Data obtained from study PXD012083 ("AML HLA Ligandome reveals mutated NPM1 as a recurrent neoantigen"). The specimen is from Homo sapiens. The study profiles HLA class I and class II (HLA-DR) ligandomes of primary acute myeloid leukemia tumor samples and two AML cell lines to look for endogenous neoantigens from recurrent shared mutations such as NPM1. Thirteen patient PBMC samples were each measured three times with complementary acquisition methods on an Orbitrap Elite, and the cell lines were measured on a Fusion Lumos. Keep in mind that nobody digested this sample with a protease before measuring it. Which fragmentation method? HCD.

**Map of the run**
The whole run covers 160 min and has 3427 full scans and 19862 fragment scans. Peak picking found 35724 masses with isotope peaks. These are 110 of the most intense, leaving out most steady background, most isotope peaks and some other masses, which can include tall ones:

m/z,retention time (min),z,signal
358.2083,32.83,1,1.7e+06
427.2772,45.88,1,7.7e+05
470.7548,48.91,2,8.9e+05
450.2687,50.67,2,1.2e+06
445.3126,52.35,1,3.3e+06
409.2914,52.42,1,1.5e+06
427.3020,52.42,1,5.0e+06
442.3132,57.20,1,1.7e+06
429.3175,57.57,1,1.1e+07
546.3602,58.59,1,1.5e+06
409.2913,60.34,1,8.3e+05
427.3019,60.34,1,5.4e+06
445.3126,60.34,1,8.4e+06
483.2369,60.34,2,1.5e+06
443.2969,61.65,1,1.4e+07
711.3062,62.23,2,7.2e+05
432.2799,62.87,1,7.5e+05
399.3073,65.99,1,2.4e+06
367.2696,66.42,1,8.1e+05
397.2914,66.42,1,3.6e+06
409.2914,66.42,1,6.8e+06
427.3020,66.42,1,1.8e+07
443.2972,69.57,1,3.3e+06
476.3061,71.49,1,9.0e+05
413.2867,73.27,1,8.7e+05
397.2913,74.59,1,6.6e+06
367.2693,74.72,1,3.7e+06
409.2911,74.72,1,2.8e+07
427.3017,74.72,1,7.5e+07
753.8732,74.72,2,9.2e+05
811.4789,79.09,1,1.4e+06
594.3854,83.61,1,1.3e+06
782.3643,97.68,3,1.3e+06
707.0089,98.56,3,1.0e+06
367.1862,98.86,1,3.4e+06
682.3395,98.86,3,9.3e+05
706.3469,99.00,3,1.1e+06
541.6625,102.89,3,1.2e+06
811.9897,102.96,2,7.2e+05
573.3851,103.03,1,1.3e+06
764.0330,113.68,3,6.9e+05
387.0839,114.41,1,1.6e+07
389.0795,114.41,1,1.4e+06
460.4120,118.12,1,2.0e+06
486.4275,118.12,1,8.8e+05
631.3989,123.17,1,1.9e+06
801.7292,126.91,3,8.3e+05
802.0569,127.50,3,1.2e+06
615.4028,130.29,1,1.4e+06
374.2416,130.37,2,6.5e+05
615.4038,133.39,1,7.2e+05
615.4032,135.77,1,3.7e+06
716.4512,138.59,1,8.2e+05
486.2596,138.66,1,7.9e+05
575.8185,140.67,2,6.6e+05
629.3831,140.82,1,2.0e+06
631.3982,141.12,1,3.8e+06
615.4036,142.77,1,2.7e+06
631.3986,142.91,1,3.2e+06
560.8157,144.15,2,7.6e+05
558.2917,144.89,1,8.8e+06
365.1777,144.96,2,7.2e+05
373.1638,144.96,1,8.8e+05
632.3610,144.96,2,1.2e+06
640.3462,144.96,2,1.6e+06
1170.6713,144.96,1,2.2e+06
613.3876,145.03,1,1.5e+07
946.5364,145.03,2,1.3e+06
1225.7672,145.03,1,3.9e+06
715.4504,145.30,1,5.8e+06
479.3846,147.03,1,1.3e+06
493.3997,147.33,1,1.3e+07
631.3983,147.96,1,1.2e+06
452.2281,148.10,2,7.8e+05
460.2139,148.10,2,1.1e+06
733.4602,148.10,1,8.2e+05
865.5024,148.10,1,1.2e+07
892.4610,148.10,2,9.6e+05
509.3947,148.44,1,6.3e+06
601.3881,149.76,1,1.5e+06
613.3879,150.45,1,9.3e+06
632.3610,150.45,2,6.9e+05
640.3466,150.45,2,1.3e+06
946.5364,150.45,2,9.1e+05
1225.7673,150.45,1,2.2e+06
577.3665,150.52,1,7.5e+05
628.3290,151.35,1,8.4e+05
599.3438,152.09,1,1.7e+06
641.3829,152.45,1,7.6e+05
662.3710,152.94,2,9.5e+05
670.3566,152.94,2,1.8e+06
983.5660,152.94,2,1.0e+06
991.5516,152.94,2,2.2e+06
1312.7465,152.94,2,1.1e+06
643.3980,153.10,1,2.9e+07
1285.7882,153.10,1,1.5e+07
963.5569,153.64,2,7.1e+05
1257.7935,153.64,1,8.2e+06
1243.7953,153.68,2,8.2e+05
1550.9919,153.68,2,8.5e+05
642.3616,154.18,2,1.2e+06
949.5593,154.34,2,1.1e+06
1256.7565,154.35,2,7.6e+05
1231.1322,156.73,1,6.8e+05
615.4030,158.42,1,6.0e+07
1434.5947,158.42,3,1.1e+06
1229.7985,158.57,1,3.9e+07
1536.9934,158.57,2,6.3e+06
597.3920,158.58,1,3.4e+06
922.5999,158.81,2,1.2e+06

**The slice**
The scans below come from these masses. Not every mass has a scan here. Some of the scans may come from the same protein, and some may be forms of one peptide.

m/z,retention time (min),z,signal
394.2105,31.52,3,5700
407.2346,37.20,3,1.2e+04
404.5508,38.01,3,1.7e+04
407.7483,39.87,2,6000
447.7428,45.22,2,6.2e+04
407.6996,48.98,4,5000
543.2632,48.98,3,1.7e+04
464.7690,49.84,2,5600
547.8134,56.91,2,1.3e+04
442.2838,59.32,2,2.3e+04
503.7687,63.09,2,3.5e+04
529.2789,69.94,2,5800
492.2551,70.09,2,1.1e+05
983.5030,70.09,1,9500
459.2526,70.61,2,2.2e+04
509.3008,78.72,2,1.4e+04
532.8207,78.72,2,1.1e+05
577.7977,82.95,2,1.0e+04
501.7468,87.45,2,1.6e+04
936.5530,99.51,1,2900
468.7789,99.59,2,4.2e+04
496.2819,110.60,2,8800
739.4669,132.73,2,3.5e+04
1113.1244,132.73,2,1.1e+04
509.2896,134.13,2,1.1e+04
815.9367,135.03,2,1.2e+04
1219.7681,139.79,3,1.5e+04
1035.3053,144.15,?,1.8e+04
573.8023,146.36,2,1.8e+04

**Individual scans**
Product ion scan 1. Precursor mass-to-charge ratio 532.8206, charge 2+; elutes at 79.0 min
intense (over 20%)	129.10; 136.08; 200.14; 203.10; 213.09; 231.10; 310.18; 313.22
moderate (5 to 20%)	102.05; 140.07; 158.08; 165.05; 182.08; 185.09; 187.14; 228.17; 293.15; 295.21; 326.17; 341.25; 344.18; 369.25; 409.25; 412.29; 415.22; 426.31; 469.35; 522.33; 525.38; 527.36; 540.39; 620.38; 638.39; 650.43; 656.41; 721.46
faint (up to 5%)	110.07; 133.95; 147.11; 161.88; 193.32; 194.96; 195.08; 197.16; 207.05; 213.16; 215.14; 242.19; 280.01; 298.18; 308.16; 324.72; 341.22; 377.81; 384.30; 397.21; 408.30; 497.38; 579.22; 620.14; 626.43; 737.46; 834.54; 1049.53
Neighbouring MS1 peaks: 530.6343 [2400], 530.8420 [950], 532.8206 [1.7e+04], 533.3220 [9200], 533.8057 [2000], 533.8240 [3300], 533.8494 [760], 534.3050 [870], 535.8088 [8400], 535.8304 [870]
Rank 1: ETIAKLVKY
Match confidence: 0.99
Protein: Glutamine--fructose-6-phosphate aminotransferase [isomerizing] 1 (GFPT1, Q06210)
Ion assignments:
102.05	a1
136.08	imm Y
182.08	y1
203.10	a2
213.09	b2-H2O
231.10	b2
293.15	y2-NH3
310.18	y2
313.22	int. IAK
326.17	b3-H2O
341.25	int. KLV
344.18	b3
397.21	b4-H2O
409.25	y3
412.29	int. AKLV
415.22	b4
426.31	int. IAKL
469.35	int. KLVK
522.33	y4
638.39	b6-H2O
650.43	y5
656.41	b6
721.46	y6
737.46	b7-H2O
834.54	y7

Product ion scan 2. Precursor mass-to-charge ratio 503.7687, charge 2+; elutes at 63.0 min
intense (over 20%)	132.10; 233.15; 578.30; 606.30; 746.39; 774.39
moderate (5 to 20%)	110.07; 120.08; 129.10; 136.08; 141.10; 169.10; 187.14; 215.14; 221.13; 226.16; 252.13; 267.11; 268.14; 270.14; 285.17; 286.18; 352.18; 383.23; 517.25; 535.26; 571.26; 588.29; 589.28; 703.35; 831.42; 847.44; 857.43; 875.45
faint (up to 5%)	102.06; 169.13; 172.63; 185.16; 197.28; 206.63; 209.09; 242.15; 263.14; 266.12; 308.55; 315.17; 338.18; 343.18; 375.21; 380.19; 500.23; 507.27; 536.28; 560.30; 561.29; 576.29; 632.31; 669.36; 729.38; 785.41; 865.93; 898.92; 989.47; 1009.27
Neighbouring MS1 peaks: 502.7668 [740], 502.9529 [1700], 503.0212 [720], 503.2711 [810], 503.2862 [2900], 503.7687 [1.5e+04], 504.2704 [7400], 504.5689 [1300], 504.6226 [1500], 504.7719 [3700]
Rank 1: QRYSAPATL
Match confidence: 0.99
Protein: PDZ and LIM domain protein 2 (PDLIM2, Q96JY6)
Ion assignments:
132.10	y1
136.08	imm Y
141.10	int. AP-CO
169.10	int. AP
215.14	y2-H2O
233.15	y2
252.13	int. PAT-H2O
270.14	int. PAT
285.17	b2
286.18	y3-H2O
343.18	b6-H2O++
352.18	b6++
383.23	y4-H2O
507.27	a4
517.25	b4-H2O
535.26	b4
578.30	a5
588.29	b5-H2O
589.28	b5-NH3
606.30	b5
703.35	b6
746.39	a7
774.39	b7
857.43	b8-H2O

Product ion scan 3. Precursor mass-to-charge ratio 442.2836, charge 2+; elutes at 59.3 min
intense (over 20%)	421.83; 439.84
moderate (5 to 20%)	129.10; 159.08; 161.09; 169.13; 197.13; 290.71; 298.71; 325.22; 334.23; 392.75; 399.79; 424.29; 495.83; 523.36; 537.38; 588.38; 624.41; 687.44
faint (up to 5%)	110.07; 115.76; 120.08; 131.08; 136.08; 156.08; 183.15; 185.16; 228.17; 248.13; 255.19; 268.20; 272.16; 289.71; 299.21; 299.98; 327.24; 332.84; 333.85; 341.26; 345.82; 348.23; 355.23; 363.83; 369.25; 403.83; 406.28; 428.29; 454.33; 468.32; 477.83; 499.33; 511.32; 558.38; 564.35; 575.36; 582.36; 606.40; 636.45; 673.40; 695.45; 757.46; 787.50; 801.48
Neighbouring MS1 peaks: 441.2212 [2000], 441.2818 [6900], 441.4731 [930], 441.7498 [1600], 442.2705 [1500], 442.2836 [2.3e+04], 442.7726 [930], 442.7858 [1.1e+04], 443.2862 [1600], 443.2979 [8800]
Rank 1: VPKVVISAA
Match confidence: 0.99
Protein: Titin (TTN, Q8WZ42)
Ion assignments:
161.09	y2
169.13	a2
197.13	b2
248.13	y3
272.16	int. ISA
325.22	b3
327.24	int. KVV
392.75	y8++
406.28	b4-H2O
424.29	b4
523.36	b5
537.38	int. PKVVI
624.41	int. PKVVIS
636.45	b6
687.44	y7

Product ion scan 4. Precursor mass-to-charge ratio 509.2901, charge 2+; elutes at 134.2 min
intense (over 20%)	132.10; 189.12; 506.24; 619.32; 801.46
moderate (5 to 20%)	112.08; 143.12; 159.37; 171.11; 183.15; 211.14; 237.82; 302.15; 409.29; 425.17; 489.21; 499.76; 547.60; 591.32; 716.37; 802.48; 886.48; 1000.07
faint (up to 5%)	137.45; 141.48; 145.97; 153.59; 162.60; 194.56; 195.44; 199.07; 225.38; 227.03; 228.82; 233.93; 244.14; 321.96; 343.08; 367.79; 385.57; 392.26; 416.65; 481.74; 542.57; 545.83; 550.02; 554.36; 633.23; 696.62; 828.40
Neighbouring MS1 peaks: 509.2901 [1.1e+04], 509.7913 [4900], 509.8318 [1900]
Rank 1: SRFDIPLGL
Match confidence: 0.99
Protein: Pre-mRNA cleavage complex 2 protein Pcf11 (PCF11, O94913)
Ion assignments:
132.10	y1
171.11	y2-H2O
183.15	int. IP-CO
189.12	y2
211.14	int. IP
244.14	b2
489.21	b4-NH3
506.24	b4
591.32	a5
619.32	b5
716.37	b6
886.48	b8

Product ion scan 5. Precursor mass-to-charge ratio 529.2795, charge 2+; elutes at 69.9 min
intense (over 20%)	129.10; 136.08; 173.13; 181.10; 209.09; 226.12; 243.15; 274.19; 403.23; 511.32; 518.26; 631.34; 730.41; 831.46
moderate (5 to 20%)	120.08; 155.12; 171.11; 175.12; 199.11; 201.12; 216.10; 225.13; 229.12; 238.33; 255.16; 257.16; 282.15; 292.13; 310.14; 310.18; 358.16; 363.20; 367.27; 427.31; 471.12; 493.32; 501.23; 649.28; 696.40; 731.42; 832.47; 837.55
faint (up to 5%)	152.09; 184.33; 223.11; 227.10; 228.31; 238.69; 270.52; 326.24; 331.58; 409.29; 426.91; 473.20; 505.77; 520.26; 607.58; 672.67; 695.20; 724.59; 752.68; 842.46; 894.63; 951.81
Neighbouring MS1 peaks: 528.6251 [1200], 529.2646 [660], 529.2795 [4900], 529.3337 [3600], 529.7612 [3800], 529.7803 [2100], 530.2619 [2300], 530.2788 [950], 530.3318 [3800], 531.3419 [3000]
Rank 1: EPTVIDEVR
Match confidence: 0.99
Protein: Tubulin alpha-1A chain (TUBA1A, Q71U36) (or a close relative)
Ion assignments:
175.12	y1
199.11	a2
209.09	b2-H2O
227.10	b2
257.16	y2-NH3
274.19	y2
310.14	b3-H2O
358.16	int. IDE
403.23	y3
501.23	y4-NH3
518.26	y4
631.34	y5
730.41	y6
831.46	y7

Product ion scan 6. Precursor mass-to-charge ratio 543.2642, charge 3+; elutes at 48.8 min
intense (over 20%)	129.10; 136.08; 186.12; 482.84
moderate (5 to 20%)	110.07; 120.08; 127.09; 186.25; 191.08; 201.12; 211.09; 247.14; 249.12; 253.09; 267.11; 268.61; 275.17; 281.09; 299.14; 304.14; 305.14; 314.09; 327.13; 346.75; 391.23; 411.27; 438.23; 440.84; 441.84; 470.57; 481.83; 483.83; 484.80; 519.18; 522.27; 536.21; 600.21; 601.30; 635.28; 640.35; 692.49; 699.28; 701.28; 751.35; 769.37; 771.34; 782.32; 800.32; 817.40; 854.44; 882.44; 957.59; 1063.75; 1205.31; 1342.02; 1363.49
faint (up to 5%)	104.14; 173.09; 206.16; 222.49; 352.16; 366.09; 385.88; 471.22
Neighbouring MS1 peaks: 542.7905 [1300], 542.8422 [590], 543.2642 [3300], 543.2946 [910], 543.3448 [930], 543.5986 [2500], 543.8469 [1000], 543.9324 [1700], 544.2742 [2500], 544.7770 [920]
Rank 1: M[Oxidation]AEHDVTVKYYGKA
Match confidence: 0.85
Protein: Xaa-Arg dipeptidase (PM20D2, Q8IYS1)
Ion assignments:
110.07	imm H
136.08	imm Y
191.08	a2
201.12	y2-NH3
275.17	y3
438.23	y4
536.21	b5-CH4SO
600.21	b5
601.30	y5
699.28	b6
782.32	b7-H2O
800.32	b7

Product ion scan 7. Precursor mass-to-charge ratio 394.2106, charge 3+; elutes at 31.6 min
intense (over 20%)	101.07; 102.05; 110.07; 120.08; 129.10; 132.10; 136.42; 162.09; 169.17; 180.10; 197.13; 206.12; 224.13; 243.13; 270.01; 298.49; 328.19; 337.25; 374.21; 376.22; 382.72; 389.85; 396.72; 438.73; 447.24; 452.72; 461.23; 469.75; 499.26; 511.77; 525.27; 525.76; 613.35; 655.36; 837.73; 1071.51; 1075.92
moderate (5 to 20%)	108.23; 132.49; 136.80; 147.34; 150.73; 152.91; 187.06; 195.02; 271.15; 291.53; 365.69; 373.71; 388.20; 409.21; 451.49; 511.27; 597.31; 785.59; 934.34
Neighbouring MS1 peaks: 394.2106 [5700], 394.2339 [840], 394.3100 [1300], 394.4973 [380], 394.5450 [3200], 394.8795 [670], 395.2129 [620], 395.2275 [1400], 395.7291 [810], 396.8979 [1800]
Rank 1: NRLDRHEQI
Match confidence: 0.99
Protein: Zinc finger and BTB domain-containing protein 38 (ZBTB38, Q8NAP3)
Ion assignments:
101.07	imm Q
102.05	imm E
110.07	imm H
132.10	y1
243.13	y2-NH3
271.15	b2
328.19	b5++
388.20	prec-H2O+++
396.72	b6++
452.72	b7-NH3++
461.23	b7++
499.26	b4
525.27	b8++
655.36	b5

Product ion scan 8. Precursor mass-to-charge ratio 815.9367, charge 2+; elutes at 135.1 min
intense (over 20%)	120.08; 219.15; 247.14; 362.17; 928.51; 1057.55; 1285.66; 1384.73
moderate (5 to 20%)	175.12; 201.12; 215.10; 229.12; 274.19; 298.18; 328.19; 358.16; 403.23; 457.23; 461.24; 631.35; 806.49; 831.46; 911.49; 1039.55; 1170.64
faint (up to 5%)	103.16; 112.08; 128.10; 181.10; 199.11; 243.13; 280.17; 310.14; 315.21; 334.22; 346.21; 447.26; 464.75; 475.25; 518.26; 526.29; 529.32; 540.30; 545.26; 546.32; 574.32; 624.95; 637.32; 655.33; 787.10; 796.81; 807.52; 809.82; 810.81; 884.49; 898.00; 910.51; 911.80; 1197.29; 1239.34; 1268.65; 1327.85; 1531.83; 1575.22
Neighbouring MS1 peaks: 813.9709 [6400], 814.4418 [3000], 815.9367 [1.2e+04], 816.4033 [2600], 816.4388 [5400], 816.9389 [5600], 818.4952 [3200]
Compared with scan 5, this peptide measures about 573.31 Da heavier. Shared peaks include that scan's y1, y2, y3, y4, y5 and y7.
Rank 1: VFVDLEPTVIDEVR
Match confidence: 0.99
Protein: Tubulin alpha-1A chain (TUBA1A, Q71U36) (or a close relative)
Ion assignments:
120.08	imm F
175.12	y1
181.10	int. PT-H2O
199.11	int. PT
201.12	int. TV
215.10	int. VD
219.15	a2
229.12	int. DL
243.13	int. LE
247.14	b2
274.19	y2
280.17	int. PTV-H2O
298.18	int. PTV
328.19	int. VDL
346.21	b3
358.16	int. DLE
362.17	int. FVD
403.23	y3
457.23	int. VDLE
461.24	b4
464.75	y8++
475.25	int. FVDL
518.26	y4
526.29	int. PTVID
574.32	b5
631.35	y5
655.33	int. PTVIDE
831.46	y7
911.49	y8-NH3
928.51	y8
1057.55	y9
1170.64	y10
1285.66	y11
1384.73	y12

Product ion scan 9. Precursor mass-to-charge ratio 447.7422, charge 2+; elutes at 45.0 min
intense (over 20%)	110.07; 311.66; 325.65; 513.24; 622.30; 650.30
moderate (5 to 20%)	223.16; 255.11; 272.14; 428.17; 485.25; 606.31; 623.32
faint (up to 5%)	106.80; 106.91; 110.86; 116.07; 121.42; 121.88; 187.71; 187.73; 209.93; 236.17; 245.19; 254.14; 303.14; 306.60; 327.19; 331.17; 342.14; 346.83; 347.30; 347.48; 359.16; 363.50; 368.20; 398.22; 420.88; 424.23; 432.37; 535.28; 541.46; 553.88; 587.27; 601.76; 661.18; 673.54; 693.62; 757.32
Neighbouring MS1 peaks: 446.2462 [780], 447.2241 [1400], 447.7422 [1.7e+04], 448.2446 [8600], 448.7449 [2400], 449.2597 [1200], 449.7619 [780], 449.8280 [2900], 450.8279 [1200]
Rank 1: DRSPGHIL
Match confidence: 0.85
Protein: 60S ribosomal export protein NMD3 (NMD3, Q96D46)
Ion assignments:
110.07	imm H
245.19	y2
255.11	b2-NH3
272.14	b2
325.65	b6++
331.17	a3
342.14	b3-NH3
359.16	b3
398.22	int. RSPG
485.25	a5
513.24	b5
622.30	a6
650.30	b6

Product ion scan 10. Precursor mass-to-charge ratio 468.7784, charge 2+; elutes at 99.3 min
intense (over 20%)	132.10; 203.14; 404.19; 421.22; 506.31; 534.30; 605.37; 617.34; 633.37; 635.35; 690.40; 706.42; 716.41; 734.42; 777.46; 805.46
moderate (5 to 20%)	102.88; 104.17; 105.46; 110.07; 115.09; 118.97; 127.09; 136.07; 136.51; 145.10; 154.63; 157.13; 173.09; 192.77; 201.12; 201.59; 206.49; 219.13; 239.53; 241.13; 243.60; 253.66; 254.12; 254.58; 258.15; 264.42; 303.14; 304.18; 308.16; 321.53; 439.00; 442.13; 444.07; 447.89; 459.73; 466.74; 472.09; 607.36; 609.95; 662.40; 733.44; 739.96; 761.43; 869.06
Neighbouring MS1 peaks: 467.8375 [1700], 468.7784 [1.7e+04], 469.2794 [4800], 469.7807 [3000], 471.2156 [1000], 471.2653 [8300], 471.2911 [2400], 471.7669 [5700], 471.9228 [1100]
Rank 1: TRYLVTAL
Match confidence: 0.90
Other possibilities: YRTLTVAL (0.10)
Protein: Chromosome transmission fidelity protein 8 homolog (CHTF8, P0CG13)
Ion assignments (top candidate):
132.10	y1
136.07	imm Y
145.10	int. TA-CO
173.09	int. TA
201.12	int. VT
203.14	y2
241.13	b2-NH3
258.15	b2
304.18	y3
404.19	b3-NH3
421.22	b3
506.31	a4
534.30	b4
605.37	a5
633.37	b5
706.42	a6
716.41	b6-H2O
734.42	b6
777.46	a7
805.46	b7

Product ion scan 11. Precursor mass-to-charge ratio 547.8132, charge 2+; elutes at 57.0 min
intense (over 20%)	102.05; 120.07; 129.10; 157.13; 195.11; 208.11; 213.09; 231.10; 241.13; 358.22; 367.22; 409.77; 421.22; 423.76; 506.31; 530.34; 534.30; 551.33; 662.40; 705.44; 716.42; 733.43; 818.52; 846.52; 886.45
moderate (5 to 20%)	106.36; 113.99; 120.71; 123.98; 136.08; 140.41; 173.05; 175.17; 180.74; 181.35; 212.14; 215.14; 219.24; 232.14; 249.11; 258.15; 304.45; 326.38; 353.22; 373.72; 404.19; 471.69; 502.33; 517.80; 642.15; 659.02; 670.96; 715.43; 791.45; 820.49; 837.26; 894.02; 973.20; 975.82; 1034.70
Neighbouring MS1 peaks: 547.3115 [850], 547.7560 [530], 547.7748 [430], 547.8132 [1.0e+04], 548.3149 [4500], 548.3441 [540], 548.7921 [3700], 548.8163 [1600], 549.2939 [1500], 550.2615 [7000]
Rank 1: TRYIKALET
Match confidence: 0.99
Protein: DNA repair protein RAD50 (RAD50, Q92878)
Ion assignments:
102.05	y1-H2O
120.07	y1
136.08	imm Y
231.10	y2-H2O
241.13	b2-NH3
249.11	y2
258.15	b2
358.22	b6-H2O++
367.22	b6++
404.19	b3-NH3
421.22	b3
423.76	b7++
506.31	a4
534.30	b4
662.40	b5
705.44	a6
715.43	b6-H2O
733.43	b6
818.52	a7
846.52	b7

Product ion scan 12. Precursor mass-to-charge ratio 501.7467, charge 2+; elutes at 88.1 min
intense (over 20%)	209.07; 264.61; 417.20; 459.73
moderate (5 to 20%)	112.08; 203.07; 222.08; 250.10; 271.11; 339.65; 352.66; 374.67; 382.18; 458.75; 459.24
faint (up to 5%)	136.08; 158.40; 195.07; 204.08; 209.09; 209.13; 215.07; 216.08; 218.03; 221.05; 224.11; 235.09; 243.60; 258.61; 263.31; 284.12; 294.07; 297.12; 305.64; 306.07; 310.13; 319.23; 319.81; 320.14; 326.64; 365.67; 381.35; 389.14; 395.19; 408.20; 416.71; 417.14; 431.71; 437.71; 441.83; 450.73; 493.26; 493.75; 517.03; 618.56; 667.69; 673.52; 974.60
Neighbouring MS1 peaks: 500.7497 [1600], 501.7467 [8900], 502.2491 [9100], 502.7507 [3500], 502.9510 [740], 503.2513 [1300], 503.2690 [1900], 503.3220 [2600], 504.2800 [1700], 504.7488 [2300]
Rank 1: unidentified

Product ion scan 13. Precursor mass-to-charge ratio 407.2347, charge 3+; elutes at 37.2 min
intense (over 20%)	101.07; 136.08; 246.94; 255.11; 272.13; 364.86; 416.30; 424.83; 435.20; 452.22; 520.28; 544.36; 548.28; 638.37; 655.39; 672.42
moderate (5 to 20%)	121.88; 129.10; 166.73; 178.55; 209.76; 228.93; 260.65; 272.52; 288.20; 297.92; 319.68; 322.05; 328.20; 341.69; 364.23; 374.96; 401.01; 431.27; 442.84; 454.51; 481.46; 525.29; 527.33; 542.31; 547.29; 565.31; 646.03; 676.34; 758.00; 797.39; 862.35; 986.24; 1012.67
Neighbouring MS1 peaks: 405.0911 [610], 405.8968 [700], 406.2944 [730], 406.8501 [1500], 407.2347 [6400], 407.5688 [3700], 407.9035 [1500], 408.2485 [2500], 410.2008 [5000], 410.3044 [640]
Rank 1: DRYIQQKRL
Match confidence: 0.99
Protein: Metastasis-associated protein MTA2 (MTA2, O94776)
Ion assignments:
101.07	imm Q
136.08	imm Y
255.11	b2-NH3
272.13	b2
288.20	y2
328.20	y5-NH3++
416.30	y3
435.20	b3
520.28	a4
527.33	y4-NH3
544.36	y4
548.28	b4
655.39	y5-NH3
672.42	y5
676.34	b5

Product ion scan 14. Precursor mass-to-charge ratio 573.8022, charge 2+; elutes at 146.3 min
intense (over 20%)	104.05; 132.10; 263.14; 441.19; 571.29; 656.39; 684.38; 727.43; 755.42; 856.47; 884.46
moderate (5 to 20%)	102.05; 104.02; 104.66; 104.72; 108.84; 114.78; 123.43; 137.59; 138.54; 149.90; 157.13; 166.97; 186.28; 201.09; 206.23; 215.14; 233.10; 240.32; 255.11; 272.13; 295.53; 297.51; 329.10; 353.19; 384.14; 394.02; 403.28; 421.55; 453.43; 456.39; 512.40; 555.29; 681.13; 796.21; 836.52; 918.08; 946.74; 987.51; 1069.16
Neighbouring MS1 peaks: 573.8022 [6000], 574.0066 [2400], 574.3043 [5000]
Rank 1: DRWLLAEML
Match confidence: 0.99
Protein: Eukaryotic translation initiation factor 3 subunit K (EIF3K, Q9UBQ5)
Ion assignments:
102.05	imm E
104.05	imm M
132.10	y1
201.09	int. AE
255.11	b2-NH3
263.14	y2
272.13	b2
441.19	b3-NH3
571.29	b4
656.39	a5
684.38	b5
755.42	b6
856.47	a7
884.46	b7

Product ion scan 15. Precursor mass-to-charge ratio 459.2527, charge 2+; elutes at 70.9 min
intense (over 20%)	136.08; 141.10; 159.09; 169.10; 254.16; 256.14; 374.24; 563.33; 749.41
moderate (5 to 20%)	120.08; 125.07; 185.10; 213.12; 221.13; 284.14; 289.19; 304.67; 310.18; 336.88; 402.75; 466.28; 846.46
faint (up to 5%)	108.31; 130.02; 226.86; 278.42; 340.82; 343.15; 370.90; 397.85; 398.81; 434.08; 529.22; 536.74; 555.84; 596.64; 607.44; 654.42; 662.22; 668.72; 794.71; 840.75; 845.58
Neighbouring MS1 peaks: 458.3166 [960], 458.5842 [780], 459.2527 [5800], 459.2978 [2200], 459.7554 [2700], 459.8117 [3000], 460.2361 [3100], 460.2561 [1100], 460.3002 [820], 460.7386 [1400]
Rank 1: APWPRPPP
Match confidence: 0.99
Protein: RNA-binding protein with serine-rich domain 1 (RNPS1, Q15287)
Ion assignments:
141.10	a2
159.09	imm W
169.10	b2
213.12	y2
254.16	int. PR
256.14	int. PW-CO
284.14	int. PW
304.67	b5++
310.18	y3
466.28	y4
563.33	y5
749.41	y6
846.46	y7

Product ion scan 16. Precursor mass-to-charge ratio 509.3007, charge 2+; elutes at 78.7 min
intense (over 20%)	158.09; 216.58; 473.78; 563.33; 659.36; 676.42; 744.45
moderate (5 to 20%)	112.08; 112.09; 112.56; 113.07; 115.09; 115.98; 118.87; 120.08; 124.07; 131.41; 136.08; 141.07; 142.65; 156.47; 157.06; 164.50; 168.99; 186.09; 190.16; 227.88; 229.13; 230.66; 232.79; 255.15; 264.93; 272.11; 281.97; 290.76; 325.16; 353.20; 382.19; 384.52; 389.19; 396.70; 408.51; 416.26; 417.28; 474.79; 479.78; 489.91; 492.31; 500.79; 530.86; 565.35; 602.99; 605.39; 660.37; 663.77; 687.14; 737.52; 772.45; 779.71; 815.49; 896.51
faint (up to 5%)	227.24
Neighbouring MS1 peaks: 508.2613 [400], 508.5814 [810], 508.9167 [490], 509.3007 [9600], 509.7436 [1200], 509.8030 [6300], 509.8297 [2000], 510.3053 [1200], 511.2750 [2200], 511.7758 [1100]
Rank 1: NARLFGIRA
Match confidence: 0.99
Protein: Large ribosomal subunit protein eL13 (RPL13, P26373)
Ion assignments:
112.09	imm R-NH3
120.08	imm F
158.09	a2
186.09	b2
229.13	y2-NH3
325.16	b3-NH3
416.26	y4
500.79	prec-NH3++
563.33	y5
659.36	b6
676.42	y6
772.45	b7
815.49	y7-NH3

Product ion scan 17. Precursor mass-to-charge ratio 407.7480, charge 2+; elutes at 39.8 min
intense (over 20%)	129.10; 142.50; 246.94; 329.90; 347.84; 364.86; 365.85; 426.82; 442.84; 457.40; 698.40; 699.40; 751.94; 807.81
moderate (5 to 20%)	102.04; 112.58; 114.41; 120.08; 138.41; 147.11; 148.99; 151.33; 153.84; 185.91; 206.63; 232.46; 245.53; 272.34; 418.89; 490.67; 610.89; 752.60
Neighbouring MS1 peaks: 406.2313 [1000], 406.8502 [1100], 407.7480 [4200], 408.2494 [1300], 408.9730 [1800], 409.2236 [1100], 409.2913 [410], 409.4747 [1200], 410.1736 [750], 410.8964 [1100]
Rank 1: not identified

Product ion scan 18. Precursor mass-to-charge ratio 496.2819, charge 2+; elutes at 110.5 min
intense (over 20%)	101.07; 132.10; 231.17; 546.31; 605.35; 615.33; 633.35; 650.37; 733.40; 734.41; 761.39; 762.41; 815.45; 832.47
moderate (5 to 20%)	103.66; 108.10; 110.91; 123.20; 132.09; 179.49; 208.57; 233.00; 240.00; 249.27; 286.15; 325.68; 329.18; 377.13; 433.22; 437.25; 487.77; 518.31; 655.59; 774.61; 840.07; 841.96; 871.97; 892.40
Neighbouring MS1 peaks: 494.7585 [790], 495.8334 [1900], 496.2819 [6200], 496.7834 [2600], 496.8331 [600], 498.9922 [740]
Rank 1: ERFLSQVL
Match confidence: 0.98
Protein: V-type proton ATPase 116 kDa subunit a 3 (TCIRG1, Q13488)
Ion assignments:
101.07	imm Q
132.10	y1
231.17	y2
286.15	b2
329.18	int. LSQ
433.22	b3
487.77	prec-NH3++
518.31	a4
546.31	b4
605.35	a5
615.33	b5-H2O
633.35	b5
761.39	b6

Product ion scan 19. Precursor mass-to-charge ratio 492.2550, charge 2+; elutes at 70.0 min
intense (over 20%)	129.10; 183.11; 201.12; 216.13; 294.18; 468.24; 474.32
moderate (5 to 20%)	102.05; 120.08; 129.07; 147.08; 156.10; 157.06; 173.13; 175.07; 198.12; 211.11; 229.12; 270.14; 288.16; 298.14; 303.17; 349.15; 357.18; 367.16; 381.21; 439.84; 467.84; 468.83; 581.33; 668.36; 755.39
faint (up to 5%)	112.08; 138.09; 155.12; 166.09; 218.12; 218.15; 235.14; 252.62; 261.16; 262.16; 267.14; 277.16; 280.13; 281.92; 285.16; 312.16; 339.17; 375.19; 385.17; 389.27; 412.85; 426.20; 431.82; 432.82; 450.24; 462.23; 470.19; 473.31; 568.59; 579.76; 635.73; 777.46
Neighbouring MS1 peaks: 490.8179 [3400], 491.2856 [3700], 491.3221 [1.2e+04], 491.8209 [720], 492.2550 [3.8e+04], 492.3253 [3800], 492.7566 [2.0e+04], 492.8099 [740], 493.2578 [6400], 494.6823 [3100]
Rank 1: EVSSISSKF
Match confidence: 0.99
Protein: CD2-associated protein (CD2AP, Q9Y5K6)
Ion assignments:
102.05	a1
120.08	imm F
147.08	int. SS-CO
157.06	int. SS-H2O
166.09	y1
175.07	int. SS
198.12	int. SK-H2O
201.12	a2
211.11	b2-H2O
216.13	int. SK
229.12	b2
277.16	y2-NH3
285.16	int. SSK-H2O
288.16	a3
294.18	y2
298.14	b3-H2O
303.17	int. SSK
375.19	int. SSIS
381.21	y3
385.17	b4-H2O
450.24	y4-H2O
468.24	y4
581.33	y5
668.36	y6
755.39	y7

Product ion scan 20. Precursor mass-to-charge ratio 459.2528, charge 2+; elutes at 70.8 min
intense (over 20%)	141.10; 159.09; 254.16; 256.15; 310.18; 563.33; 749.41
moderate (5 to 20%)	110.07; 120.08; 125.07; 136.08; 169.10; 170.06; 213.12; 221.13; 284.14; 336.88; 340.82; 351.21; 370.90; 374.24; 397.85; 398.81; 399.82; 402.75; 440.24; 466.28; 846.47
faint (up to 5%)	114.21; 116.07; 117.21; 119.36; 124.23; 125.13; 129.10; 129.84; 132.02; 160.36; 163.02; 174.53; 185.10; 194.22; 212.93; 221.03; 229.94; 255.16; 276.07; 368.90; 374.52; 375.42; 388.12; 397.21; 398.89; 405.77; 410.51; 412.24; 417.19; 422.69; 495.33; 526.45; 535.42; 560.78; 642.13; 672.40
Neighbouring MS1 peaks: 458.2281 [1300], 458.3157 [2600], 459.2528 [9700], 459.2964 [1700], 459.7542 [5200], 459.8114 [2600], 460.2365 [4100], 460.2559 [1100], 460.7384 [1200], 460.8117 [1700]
The same precursor as scan 15 and at about the same time. Shared peaks include scan 15's b2, y2, y3, y4, y5, y6 and y7.
Rank 1: APWPRPPP
Match confidence: 0.99
Protein: RNA-binding protein with serine-rich domain 1 (RNPS1, Q15287)
Ion assignments:
116.07	y1
141.10	a2
159.09	imm W
169.10	b2
213.12	y2
254.16	int. PR
256.15	int. PW-CO
284.14	int. PW
310.18	y3
351.21	int. PRP
440.24	int. WPR
466.28	y4
563.33	y5
749.41	y6
846.47	y7

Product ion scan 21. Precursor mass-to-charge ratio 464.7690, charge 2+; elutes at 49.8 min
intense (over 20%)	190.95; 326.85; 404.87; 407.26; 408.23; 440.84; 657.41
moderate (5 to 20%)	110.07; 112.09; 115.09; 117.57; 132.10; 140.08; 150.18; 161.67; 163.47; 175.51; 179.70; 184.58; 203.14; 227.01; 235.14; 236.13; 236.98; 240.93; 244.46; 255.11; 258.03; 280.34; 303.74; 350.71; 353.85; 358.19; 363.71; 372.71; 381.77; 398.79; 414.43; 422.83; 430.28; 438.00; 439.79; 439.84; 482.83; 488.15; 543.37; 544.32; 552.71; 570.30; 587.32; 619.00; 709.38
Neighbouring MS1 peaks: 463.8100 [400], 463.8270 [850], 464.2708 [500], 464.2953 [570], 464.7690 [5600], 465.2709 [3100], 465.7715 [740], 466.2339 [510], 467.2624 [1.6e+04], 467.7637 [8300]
Rank 1: DRNLARAL
Match confidence: 0.99
Protein: Arf-GAP with GTPase, ANK repeat and PH domain-containing protein 2 (AGAP2, Q99490)
Ion assignments:
112.09	imm R-NH3
132.10	y1
203.14	y2
255.11	b2-NH3
358.19	a3
363.71	b6++
407.26	y7++
430.28	y4
543.37	y5
570.30	b5
657.41	y6
709.38	b6-NH3

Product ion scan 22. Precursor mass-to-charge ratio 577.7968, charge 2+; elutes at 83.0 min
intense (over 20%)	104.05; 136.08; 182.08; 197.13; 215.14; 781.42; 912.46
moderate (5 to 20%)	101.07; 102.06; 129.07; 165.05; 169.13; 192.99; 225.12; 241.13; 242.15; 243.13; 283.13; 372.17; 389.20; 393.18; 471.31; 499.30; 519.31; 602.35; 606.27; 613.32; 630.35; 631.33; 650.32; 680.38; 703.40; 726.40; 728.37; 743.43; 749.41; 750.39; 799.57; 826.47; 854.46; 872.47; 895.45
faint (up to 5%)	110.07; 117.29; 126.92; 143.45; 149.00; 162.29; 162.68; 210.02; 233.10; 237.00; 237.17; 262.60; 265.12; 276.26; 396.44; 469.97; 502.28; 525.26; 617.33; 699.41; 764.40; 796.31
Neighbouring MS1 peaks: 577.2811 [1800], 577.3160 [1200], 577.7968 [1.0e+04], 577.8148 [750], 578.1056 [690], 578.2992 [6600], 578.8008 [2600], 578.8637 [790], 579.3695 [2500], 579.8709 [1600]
Rank 1: EIMTRIQTY
Match confidence: 0.99
Protein: Interferon-induced helicase C domain-containing protein 1 (IFIH1, Q9BYX4)
Ion assignments:
101.07	imm Q
102.06	a1
104.05	imm M
136.08	imm Y
182.08	y1
215.14	a2
225.12	b2-H2O
242.15	int. IQ
243.13	b2
265.12	y2-H2O
283.13	y2
389.20	int. MTR
393.18	y3-H2O
499.30	int. TRIQ
502.28	int. IMTR
613.32	b5-H2O
631.33	b5
680.38	y5
726.40	b6-H2O
764.40	y6-NH3
781.42	y6
854.46	b7-H2O
872.47	b7
895.45	y7-NH3
912.46	y7

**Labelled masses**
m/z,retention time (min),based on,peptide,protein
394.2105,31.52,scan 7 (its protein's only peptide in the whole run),NRLDRHEQI,ZBTB38 (rests on one peptide)
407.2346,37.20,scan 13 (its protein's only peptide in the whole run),DRYIQQKRL,MTA2 (rests on one peptide)
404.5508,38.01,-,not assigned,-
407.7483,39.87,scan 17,not assigned,-
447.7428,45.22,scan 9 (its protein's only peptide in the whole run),DRSPGHIL,NMD3 (rests on one peptide)
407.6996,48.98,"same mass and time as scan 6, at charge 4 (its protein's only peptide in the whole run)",M[Oxidation]AEHDVTVKYYGKA,PM20D2 (rests on one peptide)
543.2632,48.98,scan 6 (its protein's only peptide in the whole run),M[Oxidation]AEHDVTVKYYGKA,PM20D2 (rests on one peptide)
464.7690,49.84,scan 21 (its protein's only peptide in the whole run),DRNLARAL,AGAP2 (rests on one peptide)
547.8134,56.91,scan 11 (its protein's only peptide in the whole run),TRYIKALET,RAD50 (rests on one peptide)
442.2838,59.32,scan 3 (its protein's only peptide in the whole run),VPKVVISAA,TTN (rests on one peptide)
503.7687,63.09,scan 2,QRYSAPATL,PDLIM2
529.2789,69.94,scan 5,EPTVIDEVR,TUBA1A (or a close relative)
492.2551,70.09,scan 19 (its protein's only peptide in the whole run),EVSSISSKF,CD2AP (rests on one peptide)
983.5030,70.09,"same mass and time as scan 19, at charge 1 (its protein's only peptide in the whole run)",EVSSISSKF,CD2AP (rests on one peptide)
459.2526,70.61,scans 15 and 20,APWPRPPP,RNPS1
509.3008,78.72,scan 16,NARLFGIRA,RPL13
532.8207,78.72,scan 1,ETIAKLVKY,GFPT1
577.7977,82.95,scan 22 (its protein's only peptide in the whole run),EIMTRIQTY,IFIH1 (rests on one peptide)
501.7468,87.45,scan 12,not assigned,-
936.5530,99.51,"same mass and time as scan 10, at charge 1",TRYLVTAL,CHTF8
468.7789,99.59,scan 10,TRYLVTAL,CHTF8
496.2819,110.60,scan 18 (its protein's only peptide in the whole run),ERFLSQVL,TCIRG1 (rests on one peptide)
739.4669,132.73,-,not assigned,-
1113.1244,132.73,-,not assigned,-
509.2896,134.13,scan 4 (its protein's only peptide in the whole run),SRFDIPLGL,PCF11 (rests on one peptide)
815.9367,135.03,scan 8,VFVDLEPTVIDEVR,TUBA1A (or a close relative)
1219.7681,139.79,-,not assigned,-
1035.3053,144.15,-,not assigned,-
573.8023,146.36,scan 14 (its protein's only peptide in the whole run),DRWLLAEML,EIF3K (rests on one peptide)

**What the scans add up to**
- Scans 5 and 8: 2 peptides of Tubulin alpha-1A chain (TUBA1A, Q71U36). These scans cover residues 66-79 of its 451 residues. Each could also come from a close relative.